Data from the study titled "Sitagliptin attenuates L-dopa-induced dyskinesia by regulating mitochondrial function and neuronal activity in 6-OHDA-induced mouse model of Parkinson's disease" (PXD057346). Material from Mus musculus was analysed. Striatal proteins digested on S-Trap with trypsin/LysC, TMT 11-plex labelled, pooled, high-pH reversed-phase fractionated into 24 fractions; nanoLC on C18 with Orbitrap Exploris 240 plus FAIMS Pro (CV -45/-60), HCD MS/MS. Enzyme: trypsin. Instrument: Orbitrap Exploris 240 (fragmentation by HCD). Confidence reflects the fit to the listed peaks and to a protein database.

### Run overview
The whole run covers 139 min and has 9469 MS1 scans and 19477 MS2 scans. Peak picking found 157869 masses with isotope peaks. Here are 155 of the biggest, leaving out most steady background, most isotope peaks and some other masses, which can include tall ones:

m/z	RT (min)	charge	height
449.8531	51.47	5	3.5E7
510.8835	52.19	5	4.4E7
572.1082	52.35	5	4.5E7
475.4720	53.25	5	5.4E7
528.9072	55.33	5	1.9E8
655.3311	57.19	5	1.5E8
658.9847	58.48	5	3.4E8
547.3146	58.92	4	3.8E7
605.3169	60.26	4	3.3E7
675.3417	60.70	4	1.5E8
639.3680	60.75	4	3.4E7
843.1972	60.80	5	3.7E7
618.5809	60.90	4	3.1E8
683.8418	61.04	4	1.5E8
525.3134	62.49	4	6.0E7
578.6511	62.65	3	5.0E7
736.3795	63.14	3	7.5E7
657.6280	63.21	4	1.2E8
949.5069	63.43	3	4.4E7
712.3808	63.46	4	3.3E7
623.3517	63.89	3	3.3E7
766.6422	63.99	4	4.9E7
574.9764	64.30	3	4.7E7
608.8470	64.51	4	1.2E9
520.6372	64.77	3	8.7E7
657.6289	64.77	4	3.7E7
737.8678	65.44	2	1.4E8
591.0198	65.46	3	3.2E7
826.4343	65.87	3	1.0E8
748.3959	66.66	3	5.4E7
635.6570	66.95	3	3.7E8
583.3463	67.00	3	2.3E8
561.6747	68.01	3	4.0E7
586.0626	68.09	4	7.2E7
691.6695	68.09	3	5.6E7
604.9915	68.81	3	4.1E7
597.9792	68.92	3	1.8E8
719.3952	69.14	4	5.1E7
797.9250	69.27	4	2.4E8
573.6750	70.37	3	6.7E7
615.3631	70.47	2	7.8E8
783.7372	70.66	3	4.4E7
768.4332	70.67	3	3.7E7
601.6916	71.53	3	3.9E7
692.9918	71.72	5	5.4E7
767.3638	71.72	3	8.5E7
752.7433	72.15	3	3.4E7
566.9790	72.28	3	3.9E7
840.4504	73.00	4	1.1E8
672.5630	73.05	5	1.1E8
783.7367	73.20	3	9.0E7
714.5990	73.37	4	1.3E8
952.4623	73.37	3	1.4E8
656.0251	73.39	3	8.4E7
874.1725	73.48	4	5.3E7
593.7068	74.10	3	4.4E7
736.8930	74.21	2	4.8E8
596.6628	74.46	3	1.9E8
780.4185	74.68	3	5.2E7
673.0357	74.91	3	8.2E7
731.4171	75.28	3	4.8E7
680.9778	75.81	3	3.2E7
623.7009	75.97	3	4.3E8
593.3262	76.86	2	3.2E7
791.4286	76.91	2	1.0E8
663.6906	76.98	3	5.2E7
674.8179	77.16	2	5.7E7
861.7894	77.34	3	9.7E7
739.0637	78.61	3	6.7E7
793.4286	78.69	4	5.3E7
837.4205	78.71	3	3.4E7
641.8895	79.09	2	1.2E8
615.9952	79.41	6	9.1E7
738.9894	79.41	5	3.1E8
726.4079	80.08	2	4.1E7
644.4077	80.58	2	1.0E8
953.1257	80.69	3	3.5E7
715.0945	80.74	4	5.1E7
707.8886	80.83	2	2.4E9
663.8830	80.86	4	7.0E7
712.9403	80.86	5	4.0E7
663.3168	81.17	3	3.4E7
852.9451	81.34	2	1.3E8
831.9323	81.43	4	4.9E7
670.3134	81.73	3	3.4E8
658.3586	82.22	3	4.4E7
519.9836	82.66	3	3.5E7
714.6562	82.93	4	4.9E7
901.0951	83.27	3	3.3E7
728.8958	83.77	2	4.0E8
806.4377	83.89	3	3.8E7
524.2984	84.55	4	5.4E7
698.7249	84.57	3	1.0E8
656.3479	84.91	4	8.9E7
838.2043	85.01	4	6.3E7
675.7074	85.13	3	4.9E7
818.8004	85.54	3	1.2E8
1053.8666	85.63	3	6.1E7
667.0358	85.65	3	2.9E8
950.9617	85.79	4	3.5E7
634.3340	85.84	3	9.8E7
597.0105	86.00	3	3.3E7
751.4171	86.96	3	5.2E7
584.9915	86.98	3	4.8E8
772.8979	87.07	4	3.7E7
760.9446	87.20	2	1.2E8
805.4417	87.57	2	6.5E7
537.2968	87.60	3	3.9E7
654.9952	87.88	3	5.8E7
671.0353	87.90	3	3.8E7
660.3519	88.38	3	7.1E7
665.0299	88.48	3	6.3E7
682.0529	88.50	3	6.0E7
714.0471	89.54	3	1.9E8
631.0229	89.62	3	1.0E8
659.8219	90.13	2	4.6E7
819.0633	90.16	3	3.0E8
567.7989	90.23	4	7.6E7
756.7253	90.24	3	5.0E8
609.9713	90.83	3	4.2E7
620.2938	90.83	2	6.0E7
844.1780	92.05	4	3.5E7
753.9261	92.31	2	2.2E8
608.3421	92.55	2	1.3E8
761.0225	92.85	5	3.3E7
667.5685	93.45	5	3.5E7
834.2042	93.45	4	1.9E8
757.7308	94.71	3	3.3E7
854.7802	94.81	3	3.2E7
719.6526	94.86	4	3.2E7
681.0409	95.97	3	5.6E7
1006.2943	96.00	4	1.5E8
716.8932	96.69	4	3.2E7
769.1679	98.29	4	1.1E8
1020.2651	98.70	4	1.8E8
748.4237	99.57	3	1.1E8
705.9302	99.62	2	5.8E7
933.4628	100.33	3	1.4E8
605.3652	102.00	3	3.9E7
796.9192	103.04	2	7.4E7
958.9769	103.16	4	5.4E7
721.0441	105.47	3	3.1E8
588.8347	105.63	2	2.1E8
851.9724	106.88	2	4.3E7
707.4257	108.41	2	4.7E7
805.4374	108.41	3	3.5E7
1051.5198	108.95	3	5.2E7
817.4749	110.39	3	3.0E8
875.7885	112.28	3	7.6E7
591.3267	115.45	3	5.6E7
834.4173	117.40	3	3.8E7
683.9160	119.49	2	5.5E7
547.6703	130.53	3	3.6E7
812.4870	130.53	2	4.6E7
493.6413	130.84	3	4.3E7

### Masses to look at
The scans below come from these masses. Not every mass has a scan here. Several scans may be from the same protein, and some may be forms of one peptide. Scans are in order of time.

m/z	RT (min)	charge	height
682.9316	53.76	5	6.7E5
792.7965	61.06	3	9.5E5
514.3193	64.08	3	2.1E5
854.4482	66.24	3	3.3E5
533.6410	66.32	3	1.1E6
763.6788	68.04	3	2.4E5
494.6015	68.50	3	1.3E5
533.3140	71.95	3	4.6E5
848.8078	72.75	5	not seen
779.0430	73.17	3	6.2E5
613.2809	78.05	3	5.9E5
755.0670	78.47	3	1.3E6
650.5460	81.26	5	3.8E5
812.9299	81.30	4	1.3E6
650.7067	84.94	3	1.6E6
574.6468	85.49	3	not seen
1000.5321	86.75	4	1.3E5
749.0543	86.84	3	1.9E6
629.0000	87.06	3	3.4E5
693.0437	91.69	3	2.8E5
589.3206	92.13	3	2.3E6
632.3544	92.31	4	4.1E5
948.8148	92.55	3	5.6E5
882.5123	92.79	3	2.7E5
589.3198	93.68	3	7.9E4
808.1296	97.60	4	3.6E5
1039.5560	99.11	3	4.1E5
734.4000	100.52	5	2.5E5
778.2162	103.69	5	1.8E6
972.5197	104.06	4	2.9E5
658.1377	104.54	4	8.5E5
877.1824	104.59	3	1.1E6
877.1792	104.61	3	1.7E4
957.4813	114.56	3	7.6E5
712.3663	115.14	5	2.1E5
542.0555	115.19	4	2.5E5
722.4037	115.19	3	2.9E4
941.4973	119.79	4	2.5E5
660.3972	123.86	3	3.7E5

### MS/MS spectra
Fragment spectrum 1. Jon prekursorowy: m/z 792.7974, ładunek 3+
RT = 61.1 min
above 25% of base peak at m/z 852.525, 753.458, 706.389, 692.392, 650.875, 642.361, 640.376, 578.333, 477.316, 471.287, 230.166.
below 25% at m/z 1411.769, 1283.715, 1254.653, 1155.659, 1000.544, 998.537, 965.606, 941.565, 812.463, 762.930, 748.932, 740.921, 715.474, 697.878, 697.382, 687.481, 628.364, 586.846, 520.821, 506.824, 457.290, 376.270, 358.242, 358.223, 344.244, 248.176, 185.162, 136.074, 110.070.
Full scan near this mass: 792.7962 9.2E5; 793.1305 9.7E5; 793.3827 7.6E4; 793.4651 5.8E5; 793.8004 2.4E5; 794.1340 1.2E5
Marked peaks: 706.389: b8++, 578.333: b6++, 640.376: y3, 753.458: y4, 852.525: y5, 477.316: y2, 642.361: b7++, 230.166: intact tag, 471.287: b4++, 376.270: y1, 762.930: b9++, 715.474: b2, 1155.659: b6, 965.606: y6, 358.223: b1, 520.821: b5++, 812.463: b10++, 1283.715: b7, 697.878: b8-NH3++, 358.242: b2++, 941.565: b4, 1411.769: b8, 136.074: immonium Y, 687.481: a2, 697.382: b8-H2O++
Sequence: [TMT6plex]-QK[TMT6plex]PEVDQQIVIYTK[TMT6plex] [99%]

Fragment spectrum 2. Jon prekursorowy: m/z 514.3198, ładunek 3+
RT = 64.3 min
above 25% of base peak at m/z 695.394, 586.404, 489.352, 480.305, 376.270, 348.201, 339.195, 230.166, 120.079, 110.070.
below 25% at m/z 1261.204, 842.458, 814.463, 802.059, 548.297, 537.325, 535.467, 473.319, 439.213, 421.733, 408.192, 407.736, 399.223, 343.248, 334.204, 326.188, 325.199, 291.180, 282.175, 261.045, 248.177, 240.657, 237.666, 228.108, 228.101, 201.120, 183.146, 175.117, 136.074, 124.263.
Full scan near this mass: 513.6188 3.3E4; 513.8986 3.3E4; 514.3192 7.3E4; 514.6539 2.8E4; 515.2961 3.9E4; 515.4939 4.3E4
Marked peaks: 586.404: y3, 110.070: immonium H, 376.270: y1, 230.166: intact tag, 120.079: immonium F, 348.201: b4++, 480.305: b2, 339.195: b4-H2O++, 695.394: b4, 489.352: y2, 282.175: b3-H2O++, 343.248: b1, 421.733: b5++, 291.180: b3++, 814.463: a5, 842.458: b5, 240.657: b2++
Sequence: [TMT6plex]-LHTNFLPLK[TMT6plex] [99%]

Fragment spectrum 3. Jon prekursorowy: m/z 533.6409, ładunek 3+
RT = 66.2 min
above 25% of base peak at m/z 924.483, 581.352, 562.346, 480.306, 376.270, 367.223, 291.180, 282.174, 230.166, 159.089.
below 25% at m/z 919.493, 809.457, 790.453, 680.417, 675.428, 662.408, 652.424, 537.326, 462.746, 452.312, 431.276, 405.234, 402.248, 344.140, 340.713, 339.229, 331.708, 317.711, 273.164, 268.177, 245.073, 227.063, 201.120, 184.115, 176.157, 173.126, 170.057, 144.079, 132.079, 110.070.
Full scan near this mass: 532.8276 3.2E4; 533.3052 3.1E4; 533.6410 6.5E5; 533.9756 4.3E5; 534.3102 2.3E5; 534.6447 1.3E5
Marked peaks: 562.346: y2, 376.270: y1, 367.223: b1, 581.352: b3, 282.174: b3-H2O++, 924.483: b6, 159.089: immonium W, 480.306: b2, 291.180: b3++, 230.166: intact tag, 273.164: y2-NH3++, 675.428: y3, 201.120: internal-TV, 790.453: y4, 173.126: internal-TV-CO, 680.417: b4, 339.229: a1, 462.746: b6++, 809.457: b5, 919.493: y5, 245.073: internal-ED, 662.408: b4-H2O, 452.312: a2, 331.708: b4-H2O++, 340.713: b4++, 344.140: internal-VED, 184.115: b1++, 405.234: b5++, 652.424: a4, 227.063: internal-ED-H2O, 110.070: immonium H
Sequence: [TMT6plex]-HITVEDLWK[TMT6plex] [99%]

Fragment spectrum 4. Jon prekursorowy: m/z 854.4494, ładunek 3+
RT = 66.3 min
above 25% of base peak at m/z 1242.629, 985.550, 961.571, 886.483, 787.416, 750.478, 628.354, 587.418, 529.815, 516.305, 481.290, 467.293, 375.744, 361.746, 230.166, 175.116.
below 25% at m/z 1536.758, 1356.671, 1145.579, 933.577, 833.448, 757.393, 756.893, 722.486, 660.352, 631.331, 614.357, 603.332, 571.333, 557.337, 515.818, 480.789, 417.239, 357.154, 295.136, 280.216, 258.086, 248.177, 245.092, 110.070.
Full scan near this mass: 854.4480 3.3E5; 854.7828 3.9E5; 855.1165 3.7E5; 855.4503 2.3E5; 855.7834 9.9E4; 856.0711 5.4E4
Marked peaks: 481.290: b4++, 1242.629: y11, 516.305: y4, 787.416: y7, 886.483: y8, 961.571: b4, 230.166: intact tag, 587.418: b1, 985.550: y9, 175.116: y1, 750.478: b2, 529.815: b5++, 375.744: b2++, 1356.671: y12, 1145.579: y10, 258.086: internal-PC[Carbamidomethyl], 357.154: internal-PC[Carbamidomethyl]V, 660.352: b7++, 603.332: b6++, 631.331: y5, 933.577: a4, 1536.758: y14-CH4SO, 722.486: a2, 245.092: internal-PM[Oxidation], 417.239: y3
Sequence: [TMT6plex]-K[TMT6plex]YPNPM[Oxidation]NPC[Carbamidomethyl]VVGVDVLER [99%]

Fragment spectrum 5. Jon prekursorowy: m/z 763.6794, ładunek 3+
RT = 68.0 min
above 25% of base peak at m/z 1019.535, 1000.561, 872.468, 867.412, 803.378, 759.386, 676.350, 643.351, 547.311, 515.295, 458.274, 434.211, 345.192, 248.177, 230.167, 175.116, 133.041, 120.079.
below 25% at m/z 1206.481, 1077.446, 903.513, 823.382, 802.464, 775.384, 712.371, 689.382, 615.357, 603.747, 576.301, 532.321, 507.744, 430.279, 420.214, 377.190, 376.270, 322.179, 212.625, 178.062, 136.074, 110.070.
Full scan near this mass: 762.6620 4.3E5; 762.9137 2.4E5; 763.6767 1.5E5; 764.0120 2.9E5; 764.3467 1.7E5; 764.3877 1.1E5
Marked peaks: 120.079: immonium F, 643.351: b4, 759.386: y7-CH4SO, 133.041: immonium C(cam), 515.295: b3, 872.468: y8-CH4SO, 230.167: intact tag, 547.311: y5, 175.116: y1, 1019.535: y9-CH4SO, 345.192: b1, 803.378: b5, 458.274: b2, 676.350: y6, 615.357: a4, 823.382: y7, 775.384: a5, 1206.481: b8, 1077.446: b7, 430.279: a2
Sequence: [TMT6plex]-DIGQC[Carbamidomethyl]C[Carbamidomethyl]NEFIM[Oxidation]EGTLTR [99%]

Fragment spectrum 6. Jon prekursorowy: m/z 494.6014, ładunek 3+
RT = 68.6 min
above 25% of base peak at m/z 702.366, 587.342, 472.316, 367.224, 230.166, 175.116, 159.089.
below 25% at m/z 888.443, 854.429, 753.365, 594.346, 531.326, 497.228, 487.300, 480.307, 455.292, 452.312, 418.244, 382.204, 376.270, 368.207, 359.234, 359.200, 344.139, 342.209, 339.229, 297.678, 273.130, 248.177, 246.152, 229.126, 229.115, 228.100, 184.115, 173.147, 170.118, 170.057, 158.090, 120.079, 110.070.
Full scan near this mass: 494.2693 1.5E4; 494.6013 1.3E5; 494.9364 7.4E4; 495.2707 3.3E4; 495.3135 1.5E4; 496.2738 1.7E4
Marked peaks: 367.224: b1, 159.089: immonium W, 702.366: y6, 472.316: y4, 175.116: y1, 587.342: y5, 230.166: intact tag, 594.346: b3, 110.070: immonium H, 480.307: b2, 339.229: a1, 359.234: y3, 888.443: y7, 297.678: b3++, 229.126: y2-NH3, 452.312: a2, 497.228: b6-NH3++, 342.209: y3-NH3, 344.139: internal-DDL, 158.090: y1-NH3, 184.115: b1++, 229.115: internal-DL, 382.204: b4-NH3++, 246.152: y2, 455.292: y4-NH3
Sequence: [TMT6plex]-HINWDDLLAR [99%]

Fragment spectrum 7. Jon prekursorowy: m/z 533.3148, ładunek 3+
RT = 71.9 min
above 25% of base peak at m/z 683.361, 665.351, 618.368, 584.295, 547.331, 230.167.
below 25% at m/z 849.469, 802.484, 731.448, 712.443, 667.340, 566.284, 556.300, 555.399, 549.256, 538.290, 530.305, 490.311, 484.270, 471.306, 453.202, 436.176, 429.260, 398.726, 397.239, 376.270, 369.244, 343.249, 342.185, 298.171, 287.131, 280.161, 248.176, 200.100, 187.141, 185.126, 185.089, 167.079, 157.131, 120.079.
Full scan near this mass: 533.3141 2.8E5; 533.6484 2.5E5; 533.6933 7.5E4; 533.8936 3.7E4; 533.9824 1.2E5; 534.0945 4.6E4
Marked peaks: 547.331: y3, 618.368: y4, 230.167: intact tag, 683.361: b7, 665.351: b7-H2O, 584.295: b6, 376.270: y1, 490.311: y2, 566.284: b6-H2O, 731.448: y5, 157.131: internal-IA-CO, 185.126: internal-IA, 802.484: y6, 397.239: internal-PSIV, 200.100: b2, 280.161: internal-PSI-H2O, 298.171: internal-PSI, 167.079: internal-SP-H2O, 453.202: b5-H2O, 185.089: internal-SP, 287.131: b3, 369.244: internal-IALA, 530.305: y3-NH3, 556.300: a6, 849.469: b9-H2O
Sequence: QASPSIVIALAGNK[TMT6plex] [99%]

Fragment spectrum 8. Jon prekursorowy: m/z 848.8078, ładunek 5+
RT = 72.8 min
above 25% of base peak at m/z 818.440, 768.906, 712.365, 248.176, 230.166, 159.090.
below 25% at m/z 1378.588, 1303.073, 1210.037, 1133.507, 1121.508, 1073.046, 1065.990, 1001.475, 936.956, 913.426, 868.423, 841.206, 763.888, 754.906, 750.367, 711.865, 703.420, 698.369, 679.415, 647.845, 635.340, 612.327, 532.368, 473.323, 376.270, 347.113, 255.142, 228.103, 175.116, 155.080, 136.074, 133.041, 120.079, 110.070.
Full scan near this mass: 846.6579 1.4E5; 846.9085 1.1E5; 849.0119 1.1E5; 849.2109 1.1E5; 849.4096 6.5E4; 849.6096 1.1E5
Marked peaks: 712.365: b9++, 768.906: b10++, 818.440: b11++, 159.090: immonium W, 230.166: intact tag, 647.845: b8++, 635.340: y5, 110.070: immonium H, 136.074: immonium Y, 1210.037: y17++, 612.327: b7++, 1303.073: y18++, 175.116: y1, 1133.507: y9, 936.956: y13++, 1001.475: y14++, 868.423: y12++, 913.426: y7, 1378.588: y11, 1065.990: y15++, 750.367: y6, 133.041: immonium C(cam), 1121.508: y16-NH3++, 255.142: y2-NH3, 347.113: internal-WC[Carbamidomethyl]
Sequence: [TMT6plex]-EAEK[TMT6plex]YSGAELVWC[Carbamidomethyl]QEEHK[TMT6plex]NMGYYDYISPR [99%]

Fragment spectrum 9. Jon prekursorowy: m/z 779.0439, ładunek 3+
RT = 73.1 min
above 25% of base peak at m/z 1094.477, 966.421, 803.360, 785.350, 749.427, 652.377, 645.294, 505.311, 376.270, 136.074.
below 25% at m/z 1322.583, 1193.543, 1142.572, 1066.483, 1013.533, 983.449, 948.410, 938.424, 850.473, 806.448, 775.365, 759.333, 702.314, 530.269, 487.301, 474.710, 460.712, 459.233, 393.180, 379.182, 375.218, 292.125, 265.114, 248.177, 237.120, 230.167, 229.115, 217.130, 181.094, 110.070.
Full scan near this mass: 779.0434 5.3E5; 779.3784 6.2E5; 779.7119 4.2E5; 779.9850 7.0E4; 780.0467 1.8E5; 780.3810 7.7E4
Marked peaks: 136.074: immonium Y, 749.427: y4, 803.360: b6, 785.350: b6-H2O, 645.294: b4, 1094.477: b8, 966.421: b7, 505.311: y2, 652.377: y3, 376.270: y1, 702.314: b5, 230.167: intact tag, 850.473: y5, 292.125: internal-YQ, 775.365: a6, 530.269: b3, 265.114: internal-TY, 375.218: y4++, 938.424: a7, 1013.533: y6, 1322.583: b10, 1193.543: b9, 948.410: b7-H2O, 1066.483: a8, 229.115: internal-VE, 1142.572: y7, 459.233: b2, 237.120: internal-TY-CO, 487.301: y2-H2O
Sequence: [TMT6plex]-DNADGTYQVEYTPFEK[TMT6plex] [99%]

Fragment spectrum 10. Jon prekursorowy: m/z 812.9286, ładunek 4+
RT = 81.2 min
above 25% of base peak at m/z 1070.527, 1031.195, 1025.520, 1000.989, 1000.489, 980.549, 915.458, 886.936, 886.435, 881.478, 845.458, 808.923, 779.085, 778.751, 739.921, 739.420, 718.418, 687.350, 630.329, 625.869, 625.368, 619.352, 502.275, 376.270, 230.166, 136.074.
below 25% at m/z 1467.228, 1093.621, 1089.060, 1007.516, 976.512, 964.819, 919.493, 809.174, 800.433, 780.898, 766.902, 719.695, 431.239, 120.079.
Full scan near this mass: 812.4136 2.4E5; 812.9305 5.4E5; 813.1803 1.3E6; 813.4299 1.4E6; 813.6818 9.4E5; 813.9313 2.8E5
Marked peaks: 915.458: b7, 886.936: b14++ iso1, 230.166: intact tag, 739.921: y10++ iso1, 739.420: y10++, 886.435: b14++, 619.352: y3, 625.869: y8++ iso1, 625.368: y8++, 687.350: b5, 881.478: y5, 1000.989: b16++ iso1, 718.418: y4, 376.270: y1, 845.458: y12++, 630.329: b4, 136.074: immonium Y, 778.751: y17+++, 1000.489: b16++, 980.549: y6, 502.275: b3, 431.239: b2, 1093.621: y7, 800.433: b6, 120.079: immonium F
Sequence: [TMT6plex]-SNAQGIDLNRNFPDLDRIVYVNEK[TMT6plex] [99%]

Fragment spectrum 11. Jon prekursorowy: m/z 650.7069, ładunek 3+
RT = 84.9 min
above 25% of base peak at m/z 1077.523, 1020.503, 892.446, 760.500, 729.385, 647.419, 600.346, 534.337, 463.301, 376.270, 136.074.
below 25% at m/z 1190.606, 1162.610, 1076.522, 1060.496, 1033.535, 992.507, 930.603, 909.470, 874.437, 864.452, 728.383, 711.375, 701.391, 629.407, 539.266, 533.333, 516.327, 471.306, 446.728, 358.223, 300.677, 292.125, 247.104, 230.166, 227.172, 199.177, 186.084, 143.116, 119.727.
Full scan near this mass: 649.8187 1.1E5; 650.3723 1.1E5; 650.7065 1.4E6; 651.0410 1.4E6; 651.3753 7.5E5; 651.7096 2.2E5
Marked peaks: 1077.523: b7, 729.385: b4, 534.337: y3, 463.301: y2, 647.419: y4, 136.074: immonium Y, 892.446: b5, 600.346: b3, 760.500: y5, 376.270: y1, 1020.503: b6, 230.166: intact tag, 471.306: b2, 1190.606: b8, 358.223: b1, 864.452: a5, 701.391: a4, 199.177: internal-IL-CO, 292.125: internal-YQ, 186.084: internal-QG, 1162.610: a8, 711.375: b4-H2O, 992.507: a6, 516.327: y3-H2O, 874.437: b5-H2O, 227.172: internal-IL, 930.603: y7, 1060.496: b7-NH3, 629.407: y4-H2O
Sequence: [TMT6plex]-QLEEYQGILLASK[TMT6plex] [99%]

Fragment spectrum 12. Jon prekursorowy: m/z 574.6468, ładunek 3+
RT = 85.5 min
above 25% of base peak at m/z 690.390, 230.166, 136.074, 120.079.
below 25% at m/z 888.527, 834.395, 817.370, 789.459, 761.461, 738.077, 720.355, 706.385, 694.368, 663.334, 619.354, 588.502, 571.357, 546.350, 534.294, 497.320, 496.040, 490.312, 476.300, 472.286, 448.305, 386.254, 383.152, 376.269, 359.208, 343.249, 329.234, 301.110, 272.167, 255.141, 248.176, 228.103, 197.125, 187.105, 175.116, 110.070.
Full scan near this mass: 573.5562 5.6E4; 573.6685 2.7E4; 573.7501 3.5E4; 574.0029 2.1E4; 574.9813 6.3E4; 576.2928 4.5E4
Marked peaks: 690.390: b4, 230.166: intact tag, 120.079: immonium F, 136.074: immonium Y, 476.300: b2, 272.167: y2, 534.294: y4, 834.395: y7, 175.116: y1, 789.459: b5, 720.355: y6, 329.234: b1, 255.141: y2-NH3, 817.370: y7-NH3, 888.527: b6, 301.110: internal-NGE, 663.334: y5, 761.461: a5, 448.305: a2, 197.125: internal-VP
Sequence: [TMT6plex]-VFVDVVNGEYVPR [99%]

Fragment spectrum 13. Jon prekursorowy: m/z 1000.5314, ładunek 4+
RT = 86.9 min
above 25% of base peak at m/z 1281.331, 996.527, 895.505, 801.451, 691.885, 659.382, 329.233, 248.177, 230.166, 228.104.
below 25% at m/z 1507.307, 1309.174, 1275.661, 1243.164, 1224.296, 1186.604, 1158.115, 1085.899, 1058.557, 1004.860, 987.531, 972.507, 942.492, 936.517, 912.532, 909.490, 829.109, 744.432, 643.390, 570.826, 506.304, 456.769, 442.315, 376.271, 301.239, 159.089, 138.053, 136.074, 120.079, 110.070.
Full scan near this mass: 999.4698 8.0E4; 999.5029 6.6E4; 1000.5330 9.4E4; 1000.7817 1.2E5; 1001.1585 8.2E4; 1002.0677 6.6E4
Marked peaks: 230.166: intact tag, 801.451: b6, 691.885: y10++, 659.382: y4, 329.233: b1, 895.505: y6-NH3, 506.304: y7++, 159.089: immonium W, 442.315: b2, 942.492: y14++, 376.271: y1, 301.239: a1, 1158.115: b17++, 987.531: b7, 456.769: y6++, 570.826: y8++, 643.390: b4, 744.432: b5, 912.532: y6
Sequence: [TMT6plex]-VLSNTGWGQTQIK[TMT6plex]QDTVWDIEEVPRPEGK[TMT6plex] as its M+1 isotope [60%]; alternatively [TMT6plex]-VLSNTGWGQTQIK[TMT6plex]Q[Deamidated]DTVWDIEEVPRPEGK[TMT6plex] [25%]
Either deamidation, or the instrument picked a heavier isotope.

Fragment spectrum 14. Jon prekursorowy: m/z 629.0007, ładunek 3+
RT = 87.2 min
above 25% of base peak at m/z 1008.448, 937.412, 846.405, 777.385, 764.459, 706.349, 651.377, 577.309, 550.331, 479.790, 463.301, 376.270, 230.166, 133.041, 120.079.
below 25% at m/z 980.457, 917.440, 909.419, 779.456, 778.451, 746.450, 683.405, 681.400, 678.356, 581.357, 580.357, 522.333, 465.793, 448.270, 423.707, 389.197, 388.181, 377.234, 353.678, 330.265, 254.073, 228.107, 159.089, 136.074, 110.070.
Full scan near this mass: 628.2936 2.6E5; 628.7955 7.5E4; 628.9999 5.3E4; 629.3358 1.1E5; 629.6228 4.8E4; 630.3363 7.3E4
Marked peaks: 706.349: b4, 651.377: y4, 777.385: b5, 550.331: y3, 463.301: y2, 376.270: y1, 1008.448: b7, 230.166: intact tag, 120.079: immonium F, 577.309: b3, 937.412: b6, 133.041: immonium C(cam), 764.459: y5, 909.419: a6, 678.356: a4, 448.270: b2, 980.457: a7, 377.234: b1, 389.197: internal-LTSS, 746.450: y5-H2O
Sequence: [TMT6plex]-FAEEAC[Carbamidomethyl]ALLTSSK[TMT6plex] [99%]

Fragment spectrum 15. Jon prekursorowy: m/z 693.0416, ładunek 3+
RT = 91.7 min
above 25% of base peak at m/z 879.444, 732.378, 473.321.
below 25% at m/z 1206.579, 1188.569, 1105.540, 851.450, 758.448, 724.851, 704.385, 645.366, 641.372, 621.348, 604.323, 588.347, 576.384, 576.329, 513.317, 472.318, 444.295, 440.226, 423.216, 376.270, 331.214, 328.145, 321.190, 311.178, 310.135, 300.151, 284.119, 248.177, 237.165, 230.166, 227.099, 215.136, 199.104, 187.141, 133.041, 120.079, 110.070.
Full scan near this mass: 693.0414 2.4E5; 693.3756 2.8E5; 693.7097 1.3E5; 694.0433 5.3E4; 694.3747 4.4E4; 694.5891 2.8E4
Marked peaks: 473.321: y2, 879.444: b5, 732.378: b4, 310.135: internal-PET-H2O, 120.079: immonium F, 604.323: b3, 851.450: a5, 376.270: y1, 645.366: y4, 230.166: intact tag, 444.295: b2, 328.145: internal-PET, 227.099: internal-PE, 758.448: y5, 704.385: a4, 1188.569: b8-H2O, 199.104: internal-PE-CO, 588.347: y3, 1105.540: b7, 1206.579: b8, 237.165: y2++, 331.214: b1, 133.041: immonium C(cam), 576.329: a3, 187.141: internal-TL-CO, 215.136: internal-TL
Sequence: [TMT6plex]-TLC[Carbamidomethyl]QFPETLLGDPK[TMT6plex] [99%]

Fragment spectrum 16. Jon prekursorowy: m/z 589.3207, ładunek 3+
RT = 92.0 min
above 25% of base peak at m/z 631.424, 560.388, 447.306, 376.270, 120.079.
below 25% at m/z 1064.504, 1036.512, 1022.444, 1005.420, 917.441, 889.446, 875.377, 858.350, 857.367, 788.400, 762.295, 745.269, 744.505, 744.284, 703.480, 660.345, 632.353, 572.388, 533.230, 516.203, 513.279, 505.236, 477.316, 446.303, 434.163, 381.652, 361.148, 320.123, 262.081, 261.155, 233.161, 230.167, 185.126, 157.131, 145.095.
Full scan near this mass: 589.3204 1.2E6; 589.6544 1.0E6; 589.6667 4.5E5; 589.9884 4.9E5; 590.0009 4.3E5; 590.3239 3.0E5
Marked peaks: 120.079: immonium F, 447.306: y2, 376.270: y1, 560.388: y3, 631.424: y4, 762.295: b7, 230.167: intact tag, 744.505: y5, 533.230: b5, 157.131: internal-LA-CO, 875.377: b8, 233.161: internal-LF-CO, 858.350: b8-NH3, 434.163: b4, 185.126: internal-LA, 857.367: b8-H2O, 262.081: internal-M[Oxidation]N, 516.203: b5-NH3, 745.269: b7-NH3, 361.148: internal-M[Oxidation]NV, 261.155: internal-LF, 1022.444: b9, 145.095: a2, 505.236: a5, 744.284: b7-H2O, 320.123: b3, 1005.420: b9-NH3
Sequence: TAM[Oxidation]NVNDLFLAIAK[TMT6plex] [99%]

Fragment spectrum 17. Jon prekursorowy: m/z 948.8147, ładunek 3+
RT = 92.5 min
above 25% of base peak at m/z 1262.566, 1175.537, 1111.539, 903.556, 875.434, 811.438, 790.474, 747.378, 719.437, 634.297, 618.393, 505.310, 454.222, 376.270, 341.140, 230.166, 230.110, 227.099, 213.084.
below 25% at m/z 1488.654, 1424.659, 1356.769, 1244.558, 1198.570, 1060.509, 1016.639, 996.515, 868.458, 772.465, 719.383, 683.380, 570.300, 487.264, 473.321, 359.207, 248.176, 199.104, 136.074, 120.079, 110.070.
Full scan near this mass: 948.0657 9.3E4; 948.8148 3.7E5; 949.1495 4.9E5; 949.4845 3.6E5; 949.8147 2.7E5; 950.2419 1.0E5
Marked peaks: 790.474: y5, 719.437: y4, 341.140: internal-PDQ, 505.310: y2, 376.270: y1, 903.556: y6, 230.166: intact tag, 618.393: y3, 875.434: b5, 747.378: b4, 1111.539: b8-CH4SO, 634.297: b3, 811.438: b5-CH4SO, 1262.566: b9, 1175.537: b8, 227.099: internal-PE, 454.222: internal-PDQL, 213.084: internal-PD, 1488.654: b11, 683.380: b4-CH4SO, 487.264: b2, 1198.570: b9-CH4SO, 570.300: b3-CH4SO, 1424.659: b11-CH4SO, 1016.639: y7, 1356.769: y10, 719.383: a4, 1060.509: b7, 199.104: internal-PE-CO, 772.465: y5-H2O, 996.515: b7-CH4SO, 359.207: b1, 868.458: b6-CH4SO, 1244.558: b9-H2O
Sequence: [TMT6plex]-EQM[Oxidation]IQGQDSPEPDQLLATLEK[TMT6plex] [99%]

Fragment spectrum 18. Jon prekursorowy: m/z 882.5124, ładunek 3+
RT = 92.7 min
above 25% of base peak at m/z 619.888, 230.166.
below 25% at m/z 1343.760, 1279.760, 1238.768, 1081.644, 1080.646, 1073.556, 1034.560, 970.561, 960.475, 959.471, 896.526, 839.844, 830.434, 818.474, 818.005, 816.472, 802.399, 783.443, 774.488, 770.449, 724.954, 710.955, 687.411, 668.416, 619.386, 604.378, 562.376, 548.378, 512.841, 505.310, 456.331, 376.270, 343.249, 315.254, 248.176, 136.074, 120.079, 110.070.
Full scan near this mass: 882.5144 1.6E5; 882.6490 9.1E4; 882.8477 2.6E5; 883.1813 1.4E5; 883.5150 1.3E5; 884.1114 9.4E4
Marked peaks: 619.888: b7++, 230.166: intact tag, 376.270: y1, 456.331: b2, 343.249: b1, 783.443: internal-PNK[TMT6plex]VD, 724.954: b9++, 505.310: y2, 315.254: a1, 604.378: y3, 687.411: y4-CH4SO, 1343.760: y10-CH4SO, 818.005: b11++, 774.488: b10++, 512.841: b5++, 562.376: b6++, 1238.768: b7, 668.416: b8++, 1034.560: y7-CH4SO
Sequence: [TMT6plex]-ILPNK[TMT6plex]VDPLVSLM[Oxidation]M[Oxidation]VEK[TMT6plex] [99%]

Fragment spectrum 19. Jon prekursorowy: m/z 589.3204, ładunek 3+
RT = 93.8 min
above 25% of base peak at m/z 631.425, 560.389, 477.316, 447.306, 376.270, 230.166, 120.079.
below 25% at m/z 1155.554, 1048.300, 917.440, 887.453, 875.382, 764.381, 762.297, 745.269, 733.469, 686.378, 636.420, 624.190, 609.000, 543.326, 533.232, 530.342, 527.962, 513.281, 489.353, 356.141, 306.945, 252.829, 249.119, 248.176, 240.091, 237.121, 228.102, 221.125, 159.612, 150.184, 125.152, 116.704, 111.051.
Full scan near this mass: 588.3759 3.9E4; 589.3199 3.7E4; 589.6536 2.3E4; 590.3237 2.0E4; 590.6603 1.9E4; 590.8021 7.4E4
The same precursor as scan 16, but 2 min later. Recurring here: that scan's b5, b7, b8, y1, y2, y3 and y4.
Marked peaks: 120.079: immonium F, 376.270: y1, 447.306: y2, 560.389: y3, 631.425: y4, 230.166: intact tag, 762.297: b7, 875.382: b8, 745.269: b7-NH3, 533.232: b5
Sequence: TAM[Oxidation]NVNDLFLAIAK[TMT6plex] [99%]

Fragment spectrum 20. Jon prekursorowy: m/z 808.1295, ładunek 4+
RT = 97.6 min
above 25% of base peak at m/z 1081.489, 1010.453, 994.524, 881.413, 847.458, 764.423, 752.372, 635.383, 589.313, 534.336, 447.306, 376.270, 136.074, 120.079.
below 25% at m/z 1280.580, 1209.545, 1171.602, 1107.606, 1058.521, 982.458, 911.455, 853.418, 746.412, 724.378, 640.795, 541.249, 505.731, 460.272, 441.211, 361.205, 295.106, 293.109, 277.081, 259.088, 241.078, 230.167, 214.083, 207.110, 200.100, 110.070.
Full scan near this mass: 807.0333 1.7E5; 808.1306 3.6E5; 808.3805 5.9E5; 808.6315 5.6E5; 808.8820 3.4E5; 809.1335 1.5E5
Marked peaks: 881.413: b5, 589.313: b3, 1010.453: b6, 752.372: b4, 136.074: immonium Y, 534.336: y3, 635.383: y4, 376.270: y1, 994.524: y7-CH4SO, 1081.489: b7, 447.306: y2, 764.423: y5, 120.079: immonium F, 847.458: y6-CH4SO, 230.167: intact tag, 200.100: internal-AQ, 460.272: b2, 1058.521: y7, 1209.545: b8, 259.088: internal-EE, 1107.606: y8-CH4SO, 361.205: b1, 853.418: a5, 746.412: y5-H2O, 293.109: internal-EY, 1280.580: b9, 911.455: y6, 982.458: a6, 241.078: internal-EE-H2O, 724.378: a4, 277.081: internal-M[Oxidation]E, 295.106: internal-FM[Oxidation], 1171.602: y8
Sequence: [TMT6plex]-MVEYEEAQAYADDNSLLFM[Oxidation]ETSAK[TMT6plex] [99%]

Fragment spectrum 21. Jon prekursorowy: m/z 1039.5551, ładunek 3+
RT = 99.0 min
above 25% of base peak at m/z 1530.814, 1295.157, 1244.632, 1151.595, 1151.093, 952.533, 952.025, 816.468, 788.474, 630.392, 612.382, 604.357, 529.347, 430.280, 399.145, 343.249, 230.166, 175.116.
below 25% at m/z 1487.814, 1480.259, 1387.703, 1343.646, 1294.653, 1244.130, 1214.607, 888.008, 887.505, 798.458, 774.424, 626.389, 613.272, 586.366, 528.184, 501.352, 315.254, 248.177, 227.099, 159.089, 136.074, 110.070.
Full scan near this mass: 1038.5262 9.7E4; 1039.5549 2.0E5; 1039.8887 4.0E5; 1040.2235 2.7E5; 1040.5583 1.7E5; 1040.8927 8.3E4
Marked peaks: 952.533: y10, 630.392: b4, 1151.595: y22++ iso1, 230.166: intact tag, 430.280: b2, 175.116: y1, 952.025: y18++, 816.468: b5, 1151.093: y22++, 1530.814: y15-NH3, 529.347: b3, 604.357: y12++, 1295.157: y24++ iso1, 788.474: a5, 343.249: b1, 612.382: b4-H2O, 1244.632: y23++ iso1, 399.145: internal-PEGD, 774.424: y15++, 501.352: a3, 315.254: a1, 528.184: internal-PEGDE, 1343.646: b10, 888.008: y17++ iso1, 1294.653: y24++, 1387.703: y26++, 798.458: b5-H2O, 887.505: y17++, 626.389: y6, 159.089: immonium W, 1214.607: b9, 227.099: internal-PE, 1244.130: y23++
Sequence: [TMT6plex]-LSVTWPEGDELLPNEVRPAGTPIGALR [90%]

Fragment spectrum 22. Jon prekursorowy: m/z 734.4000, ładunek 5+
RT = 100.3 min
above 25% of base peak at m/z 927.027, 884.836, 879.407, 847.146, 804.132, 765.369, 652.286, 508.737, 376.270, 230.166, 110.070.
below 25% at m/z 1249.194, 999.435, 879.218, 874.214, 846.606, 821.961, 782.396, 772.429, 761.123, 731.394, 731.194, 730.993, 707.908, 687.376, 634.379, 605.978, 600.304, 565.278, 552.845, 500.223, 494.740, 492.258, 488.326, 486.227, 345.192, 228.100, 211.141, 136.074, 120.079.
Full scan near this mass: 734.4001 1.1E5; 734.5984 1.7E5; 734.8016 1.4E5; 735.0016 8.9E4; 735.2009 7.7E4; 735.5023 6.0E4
Marked peaks: 847.146: y15+++, 110.070: immonium H, 879.407: b5, 508.737: b6++, 927.027: y11++, 230.166: intact tag, 804.132: y14+++, 884.836: y16+++, 652.286: b3, 765.369: b4, 376.270: y1, 730.993: prec-NH3^5, 488.326: y4++, 605.978: b11+++, 500.223: b6-NH3++, 707.908: y7++, 772.429: y8++, 731.394: prec-NH3^5 iso2, 687.376: internal-EEAK[TMT6plex], 565.278: b7++, 120.079: immonium F, 552.845: y5++, 492.258: b2, 761.123: y13+++, 634.379: y6++, 731.194: prec-NH3^5 iso1, 211.141: internal-PL, 821.961: y9++, 136.074: immonium Y, 345.192: b1, 846.606: y3, 999.435: b6-NH3
Sequence: [TMT6plex]-DFC[Carbamidomethyl]LNHLEEAK[TMT6plex]PLVEFYEEIK[TMT6plex]K[TMT6plex] [99%]

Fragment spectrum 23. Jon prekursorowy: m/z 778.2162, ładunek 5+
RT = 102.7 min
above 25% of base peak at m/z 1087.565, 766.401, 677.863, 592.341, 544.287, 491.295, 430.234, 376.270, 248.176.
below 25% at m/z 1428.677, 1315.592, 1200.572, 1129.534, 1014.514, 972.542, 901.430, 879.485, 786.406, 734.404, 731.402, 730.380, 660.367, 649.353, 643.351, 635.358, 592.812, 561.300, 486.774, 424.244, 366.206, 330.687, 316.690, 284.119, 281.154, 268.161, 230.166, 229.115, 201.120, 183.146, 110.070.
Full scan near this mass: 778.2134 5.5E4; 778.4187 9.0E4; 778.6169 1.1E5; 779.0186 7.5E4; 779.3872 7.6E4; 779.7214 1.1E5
Marked peaks: 544.287: b8++, 677.863: b11++, 1087.565: b8, 430.234: b6++, 592.812: b9++, 734.404: b12++, 660.367: b4, 230.166: intact tag, 561.300: b3, 649.353: b10++, 366.206: b5++, 268.161: internal-PLG, 424.244: b2, 731.402: b5, 330.687: b4++, 281.154: b3++, 486.774: b7++, 110.070: immonium H, 201.120: internal-LD-CO, 972.542: b7, 229.115: internal-LD
Sequence: [TMT6plex]-GHHVAQLDPLGILDADLDSFVPSDLITTIDK[TMT6plex]L [90%]

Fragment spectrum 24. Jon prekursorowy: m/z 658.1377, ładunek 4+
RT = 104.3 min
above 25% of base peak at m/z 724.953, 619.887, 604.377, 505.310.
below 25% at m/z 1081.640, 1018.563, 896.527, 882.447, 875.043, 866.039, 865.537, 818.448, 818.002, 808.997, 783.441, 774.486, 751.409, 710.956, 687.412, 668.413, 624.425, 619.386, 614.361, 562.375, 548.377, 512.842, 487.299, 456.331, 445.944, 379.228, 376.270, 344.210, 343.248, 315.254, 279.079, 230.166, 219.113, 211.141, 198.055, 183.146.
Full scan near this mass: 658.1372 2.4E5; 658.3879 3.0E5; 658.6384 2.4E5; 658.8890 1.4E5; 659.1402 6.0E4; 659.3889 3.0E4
Relative to scan 18, this peptide measures about 15.99 Da lighter. Recurring here: scan 18's b7++, b8++, b9++, b10++, b11++, y1, y2 and y3.
Marked peaks: 619.887: b7++, 505.310: y2, 604.377: y3, 724.953: b9++, 808.997: b11-H2O++, 687.412: y4-CH4SO, 376.270: y1, 818.002: b11++, 512.842: b5++, 774.486: b10++, 456.331: b2, 230.166: intact tag, 343.248: b1, 562.375: b6++, 668.413: b8++, 818.448: y5-CH4SO, 751.409: y4, 783.441: internal-PNK[TMT6plex]VD, 183.146: internal-LP-CO, 866.039: b12-H2O++ iso1, 487.299: y2-H2O, 865.537: b12-H2O++, 882.447: y5, 211.141: internal-LP, 279.079: internal-MM[Oxidation], 315.254: a1, 1018.563: y7-CH4SO
Sequence: [TMT6plex]-ILPNK[TMT6plex]VDPLVSLMM[Oxidation]VEK[TMT6plex] [95%]

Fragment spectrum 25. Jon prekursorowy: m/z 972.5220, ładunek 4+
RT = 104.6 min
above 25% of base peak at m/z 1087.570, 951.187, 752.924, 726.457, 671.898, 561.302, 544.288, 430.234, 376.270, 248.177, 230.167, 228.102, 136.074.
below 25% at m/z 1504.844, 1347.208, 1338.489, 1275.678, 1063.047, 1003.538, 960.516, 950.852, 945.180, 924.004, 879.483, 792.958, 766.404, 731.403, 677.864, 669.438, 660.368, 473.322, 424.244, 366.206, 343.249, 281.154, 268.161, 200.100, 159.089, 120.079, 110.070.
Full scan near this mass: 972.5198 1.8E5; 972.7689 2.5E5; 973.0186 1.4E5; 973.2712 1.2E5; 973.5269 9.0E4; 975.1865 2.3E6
Same neutral mass as scan 23, at another charge, but 2 min later. The peaks in common include that scan's b3++, b4, b5, b5++, b6++, b8, b8++ and b11++.
Marked peaks: 544.288: b8++, 230.167: intact tag, 430.234: b6++, 1087.570: b8, 561.302: b3, 281.154: b3++, 110.070: immonium H, 120.079: immonium F, 366.206: b5++, 268.161: internal-PLG, 424.244: b2, 660.368: b4, 731.403: b5, 677.864: b11++
Sequence: [TMT6plex]-GHHVAQLDPLGILDADLDSFVPSDLITTIDK[TMT6plex]L [60%]

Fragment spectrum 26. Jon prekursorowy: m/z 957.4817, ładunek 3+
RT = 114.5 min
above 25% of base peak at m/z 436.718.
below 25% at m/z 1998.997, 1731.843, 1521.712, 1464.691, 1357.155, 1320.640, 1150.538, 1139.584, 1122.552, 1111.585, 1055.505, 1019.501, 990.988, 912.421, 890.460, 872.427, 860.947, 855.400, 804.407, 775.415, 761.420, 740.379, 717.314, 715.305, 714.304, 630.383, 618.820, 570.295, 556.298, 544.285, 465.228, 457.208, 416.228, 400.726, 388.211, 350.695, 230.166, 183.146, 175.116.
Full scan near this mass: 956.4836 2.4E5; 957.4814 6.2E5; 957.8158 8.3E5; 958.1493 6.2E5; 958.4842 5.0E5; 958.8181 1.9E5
Marked peaks: 436.718: b7++, 872.427: b7, 1998.997: y20, 416.228: b2, 1521.712: y15, 175.116: y1, 1150.538: y10, 761.420: y7, 890.460: y8, 230.166: intact tag, 1019.501: y9, 1731.843: y17, 912.421: b8-NH3, 570.295: b10++, 804.407: b16++, 1111.585: a10, 630.383: y6, 618.820: b11++, 860.947: b17++, 1464.691: y14, 855.400: b7-NH3, 1139.584: b10, 1320.640: y12, 350.695: b5++, 544.285: b4, 465.228: b8++, 1055.505: b20++, 740.379: b6-NH3, 990.988: b19++, 1122.552: b10-NH3
Sequence: [TMT6plex]-ADAGRGN[Deamidated]GPLPLGGSGLMEEMSALLAR [99%]

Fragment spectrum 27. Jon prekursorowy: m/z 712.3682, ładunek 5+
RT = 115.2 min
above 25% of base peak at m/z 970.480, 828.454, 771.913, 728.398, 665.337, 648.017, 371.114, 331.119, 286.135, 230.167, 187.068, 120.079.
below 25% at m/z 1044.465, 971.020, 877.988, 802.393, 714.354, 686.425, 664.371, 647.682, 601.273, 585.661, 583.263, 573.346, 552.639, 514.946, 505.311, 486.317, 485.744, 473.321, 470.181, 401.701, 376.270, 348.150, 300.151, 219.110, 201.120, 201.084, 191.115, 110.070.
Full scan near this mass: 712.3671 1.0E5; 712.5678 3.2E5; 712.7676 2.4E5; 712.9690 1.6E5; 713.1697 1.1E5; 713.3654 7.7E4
Marked peaks: no ion series assigned
Sequence: no confident match

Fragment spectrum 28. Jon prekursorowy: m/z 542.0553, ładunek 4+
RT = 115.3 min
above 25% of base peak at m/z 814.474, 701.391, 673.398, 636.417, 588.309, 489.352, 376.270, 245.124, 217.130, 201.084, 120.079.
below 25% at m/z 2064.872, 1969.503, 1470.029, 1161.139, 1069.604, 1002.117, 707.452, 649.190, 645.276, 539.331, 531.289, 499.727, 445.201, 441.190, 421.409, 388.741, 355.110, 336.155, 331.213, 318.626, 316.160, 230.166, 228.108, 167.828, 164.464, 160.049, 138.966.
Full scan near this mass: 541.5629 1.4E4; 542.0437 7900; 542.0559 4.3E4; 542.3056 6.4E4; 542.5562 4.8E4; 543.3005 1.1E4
Marked peaks: 701.391: b5, 588.309: b4, 120.079: immonium F, 814.474: b6, 376.270: y1, 489.352: y2, 673.398: a5, 217.130: internal-PF-CO, 245.124: internal-PF, 201.084: internal-AE, 636.417: y3, 531.289: b3, 316.160: internal-PFA, 707.452: y4, 331.213: b1, 445.201: internal-PFAE, 645.276: internal-PFAEAE, 230.166: intact tag
Sequence: [TMT6plex]-TAEGLLPFAEAEAFLK[TMT6plex] [99%]

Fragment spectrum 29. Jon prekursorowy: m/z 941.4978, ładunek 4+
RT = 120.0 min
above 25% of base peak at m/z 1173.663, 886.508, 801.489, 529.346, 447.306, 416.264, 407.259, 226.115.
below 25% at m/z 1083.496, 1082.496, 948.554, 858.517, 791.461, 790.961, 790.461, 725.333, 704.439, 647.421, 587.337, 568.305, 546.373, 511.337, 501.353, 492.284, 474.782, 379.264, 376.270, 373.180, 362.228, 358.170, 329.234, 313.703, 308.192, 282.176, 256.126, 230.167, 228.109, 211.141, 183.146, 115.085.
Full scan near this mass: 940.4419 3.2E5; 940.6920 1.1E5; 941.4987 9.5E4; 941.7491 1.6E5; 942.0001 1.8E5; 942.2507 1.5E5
Marked peaks: 529.346: b3, 801.489: y6, 886.508: b6, 1173.663: y9, 447.306: y2, 226.115: internal-PQ, 407.259: internal-PPIV, 416.264: b2, 183.146: internal-IP-CO, 308.192: internal-IPP, 373.180: internal-PQF, 211.141: internal-IP, 501.353: a3, 948.554: y7, 376.270: y1, 791.461: y13++ iso2, 511.337: b3-H2O, 704.439: y5, 546.373: y3, 858.517: a6, 230.167: intact tag, 790.961: y13++ iso1, 587.337: y9++, 790.461: y13++, 568.305: internal-PPYPI, 282.176: internal-PIA, 256.126: internal-PGT, 474.782: y7++, 358.170: internal-PPY, 329.234: b1, 647.421: y4
Sequence: [TMT6plex]-VSIPPYPIAGGVDDLDEDTPPIVPQFPGTVAK[TMT6plex] [90%]

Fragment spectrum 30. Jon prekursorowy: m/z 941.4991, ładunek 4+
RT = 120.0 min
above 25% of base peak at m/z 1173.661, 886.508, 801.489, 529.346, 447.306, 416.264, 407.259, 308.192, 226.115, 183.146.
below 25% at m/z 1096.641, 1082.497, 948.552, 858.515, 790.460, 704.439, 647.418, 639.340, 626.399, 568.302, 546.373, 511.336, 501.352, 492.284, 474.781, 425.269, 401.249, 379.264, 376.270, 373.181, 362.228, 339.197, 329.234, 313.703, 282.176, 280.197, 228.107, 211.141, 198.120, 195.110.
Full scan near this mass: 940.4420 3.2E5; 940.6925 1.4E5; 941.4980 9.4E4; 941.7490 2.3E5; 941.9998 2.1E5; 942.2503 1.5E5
Same precursor as scan 29 and at about the same time. The peaks in common include scan 29's y3, y4, y5, y6, y7, y7++, y9 and y13++.
Marked peaks: 529.346: b3, 801.489: y6, 886.508: b6, 1173.661: y9, 226.115: internal-PQ, 447.306: y2, 416.264: b2, 407.259: internal-PPIV, 308.192: internal-IPP, 183.146: internal-IP-CO, 501.352: a3, 376.270: y1, 790.460: y13++, 211.141: internal-IP, 511.336: b3-H2O, 948.552: y7, 546.373: y3, 373.181: internal-PQF, 704.439: y5, 647.418: y4, 858.515: a6, 329.234: b1, 568.302: internal-PPYPI, 401.249: y6++, 339.197: internal-PIAG, 626.399: b4, 198.120: internal-PQ-CO, 195.110: internal-PP, 639.340: internal-PPYPIA, 1096.641: b8, 474.781: y7++, 282.176: internal-PIA
Sequence: [TMT6plex]-VSIPPYPIAGGVDDLDEDTPPIVPQFPGTVAK[TMT6plex] [90%]

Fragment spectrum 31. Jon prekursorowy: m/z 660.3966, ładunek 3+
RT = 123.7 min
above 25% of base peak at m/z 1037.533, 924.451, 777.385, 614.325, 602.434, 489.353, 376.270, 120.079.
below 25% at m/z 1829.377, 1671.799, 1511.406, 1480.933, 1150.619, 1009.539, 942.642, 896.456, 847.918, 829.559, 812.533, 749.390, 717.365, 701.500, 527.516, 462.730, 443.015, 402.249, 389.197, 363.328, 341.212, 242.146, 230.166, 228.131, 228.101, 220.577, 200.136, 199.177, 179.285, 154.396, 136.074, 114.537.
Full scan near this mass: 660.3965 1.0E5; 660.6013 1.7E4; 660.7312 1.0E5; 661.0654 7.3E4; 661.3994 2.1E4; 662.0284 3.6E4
Marked peaks: 777.385: b5, 924.451: b6, 120.079: immonium F, 614.325: b4, 602.434: y3, 376.270: y1, 489.353: y2, 1037.533: b7, 701.500: y4, 896.456: a6, 136.074: immonium Y, 829.559: y5, 230.166: intact tag, 402.249: b2, 1150.619: b8, 1009.539: a7, 749.390: a5, 242.146: internal-LQ, 812.533: y5-NH3, 942.642: y6, 228.131: internal-QV, 200.136: internal-QV-CO, 341.212: internal-LQV
Sequence: [TMT6plex]-TAPDYFLLQVLLK[TMT6plex] [99%]

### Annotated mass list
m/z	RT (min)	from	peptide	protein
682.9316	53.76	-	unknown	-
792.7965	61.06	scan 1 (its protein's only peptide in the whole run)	[TMT6plex]-QK[TMT6plex]PEVDQQIVIYTK[TMT6plex]	Tspan5 (rests on one peptide)
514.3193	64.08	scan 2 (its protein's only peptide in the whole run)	[TMT6plex]-LHTNFLPLK[TMT6plex]	Gtpbp10 (rests on one peptide)
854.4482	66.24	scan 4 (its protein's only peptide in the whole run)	[TMT6plex]-K[TMT6plex]YPNPM[Oxidation]NPC[Carbamidomethyl]VVGVDVLER	Prelid3a (rests on one peptide)
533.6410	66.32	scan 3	[TMT6plex]-HITVEDLWK[TMT6plex]	Stim2
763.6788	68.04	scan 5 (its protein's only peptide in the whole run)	[TMT6plex]-DIGQC[Carbamidomethyl]C[Carbamidomethyl]NEFIM[Oxidation]EGTLTR	Sos1 (rests on one peptide)
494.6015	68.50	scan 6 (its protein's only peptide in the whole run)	[TMT6plex]-HINWDDLLAR	Rps6kb2 (rests on one peptide)
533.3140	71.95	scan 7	QASPSIVIALAGNK[TMT6plex]	Rab5b
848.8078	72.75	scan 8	[TMT6plex]-EAEK[TMT6plex]YSGAELVWC[Carbamidomethyl]QEEHK[TMT6plex]NMGYYDYISPR	Ogdhl
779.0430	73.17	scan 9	[TMT6plex]-DNADGTYQVEYTPFEK[TMT6plex]	Flnb
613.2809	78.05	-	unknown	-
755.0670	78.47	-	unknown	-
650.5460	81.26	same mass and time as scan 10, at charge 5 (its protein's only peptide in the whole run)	[TMT6plex]-SNAQGIDLNRNFPDLDRIVYVNEK[TMT6plex]	Cpe (rests on one peptide)
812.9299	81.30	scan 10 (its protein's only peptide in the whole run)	[TMT6plex]-SNAQGIDLNRNFPDLDRIVYVNEK[TMT6plex]	Cpe (rests on one peptide)
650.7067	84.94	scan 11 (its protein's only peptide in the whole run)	[TMT6plex]-QLEEYQGILLASK[TMT6plex]	Ssh2 (rests on one peptide)
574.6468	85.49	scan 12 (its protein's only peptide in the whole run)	[TMT6plex]-VFVDVVNGEYVPR	Uri1 (rests on one peptide)
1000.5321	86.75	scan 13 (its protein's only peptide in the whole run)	[TMT6plex]-VLSNTGWGQTQIK[TMT6plex]QDTVWDIEEVPRPEGK[TMT6plex] as its M+1 isotope (uncertain)	Tnrc6b (rests on one peptide)
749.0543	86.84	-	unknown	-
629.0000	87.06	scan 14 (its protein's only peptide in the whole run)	[TMT6plex]-FAEEAC[Carbamidomethyl]ALLTSSK[TMT6plex]	Vwf (rests on one peptide)
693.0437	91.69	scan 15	[TMT6plex]-TLC[Carbamidomethyl]QFPETLLGDPK[TMT6plex]	Kcna3
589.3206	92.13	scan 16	TAM[Oxidation]NVNDLFLAIAK[TMT6plex]	Rab5b
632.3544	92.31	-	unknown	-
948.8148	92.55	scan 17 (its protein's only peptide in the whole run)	[TMT6plex]-EQM[Oxidation]IQGQDSPEPDQLLATLEK[TMT6plex]	Ppp6r1 (rests on one peptide)
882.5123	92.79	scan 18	[TMT6plex]-ILPNK[TMT6plex]VDPLVSLM[Oxidation]M[Oxidation]VEK[TMT6plex]	Psmc5
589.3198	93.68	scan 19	TAM[Oxidation]NVNDLFLAIAK[TMT6plex]	Rab5b
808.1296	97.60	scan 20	[TMT6plex]-MVEYEEAQAYADDNSLLFM[Oxidation]ETSAK[TMT6plex]	Rab5b
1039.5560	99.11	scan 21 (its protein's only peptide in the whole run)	[TMT6plex]-LSVTWPEGDELLPNEVRPAGTPIGALR	Smchd1 (rests on one peptide)
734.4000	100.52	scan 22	[TMT6plex]-DFC[Carbamidomethyl]LNHLEEAK[TMT6plex]PLVEFYEEIK[TMT6plex]K[TMT6plex]	Grk2
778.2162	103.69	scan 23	[TMT6plex]-GHHVAQLDPLGILDADLDSFVPSDLITTIDK[TMT6plex]L	Ogdhl
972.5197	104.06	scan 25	[TMT6plex]-GHHVAQLDPLGILDADLDSFVPSDLITTIDK[TMT6plex]L (uncertain)	Ogdhl, if the peptide is right
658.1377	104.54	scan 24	[TMT6plex]-ILPNK[TMT6plex]VDPLVSLMM[Oxidation]VEK[TMT6plex]	Psmc5
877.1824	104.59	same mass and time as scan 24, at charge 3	[TMT6plex]-ILPNK[TMT6plex]VDPLVSLMM[Oxidation]VEK[TMT6plex]	Psmc5
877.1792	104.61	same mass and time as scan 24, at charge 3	[TMT6plex]-ILPNK[TMT6plex]VDPLVSLMM[Oxidation]VEK[TMT6plex]	Psmc5
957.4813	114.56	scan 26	[TMT6plex]-ADAGRGN[Deamidated]GPLPLGGSGLMEEMSALLAR	Enah
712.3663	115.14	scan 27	unknown	-
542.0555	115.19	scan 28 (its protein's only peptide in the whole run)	[TMT6plex]-TAEGLLPFAEAEAFLK[TMT6plex]	Map7d1 (rests on one peptide)
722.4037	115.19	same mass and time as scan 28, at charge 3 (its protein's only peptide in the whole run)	[TMT6plex]-TAEGLLPFAEAEAFLK[TMT6plex]	Map7d1 (rests on one peptide)
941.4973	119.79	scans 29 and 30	[TMT6plex]-VSIPPYPIAGGVDDLDEDTPPIVPQFPGTVAK[TMT6plex]	Stim2
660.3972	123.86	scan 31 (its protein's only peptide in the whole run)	[TMT6plex]-TAPDYFLLQVLLK[TMT6plex]	Sae1 (rests on one peptide)

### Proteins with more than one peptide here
- Scans 3, 29 and 30: 2 peptides of Stromal interaction molecule 2 (Stim2, P83093). These scans cover residues 118-126 and 470-501 of its 746 residues.
- Scans 7, 16, 19 and 20: 3 peptides of Ras-related protein Rab-5B (Rab5b, P61021). These scans cover residues 121-134 and 142-179 of its 215 residues.
- Scans 8 and 23: 2 peptides of 2-oxoglutarate dehydrogenase-like, mitochondrial (Ogdhl, E9Q7L0). These scans cover residues 128-159 and 949-977 of its 1029 residues. Scan 25 may belong here too.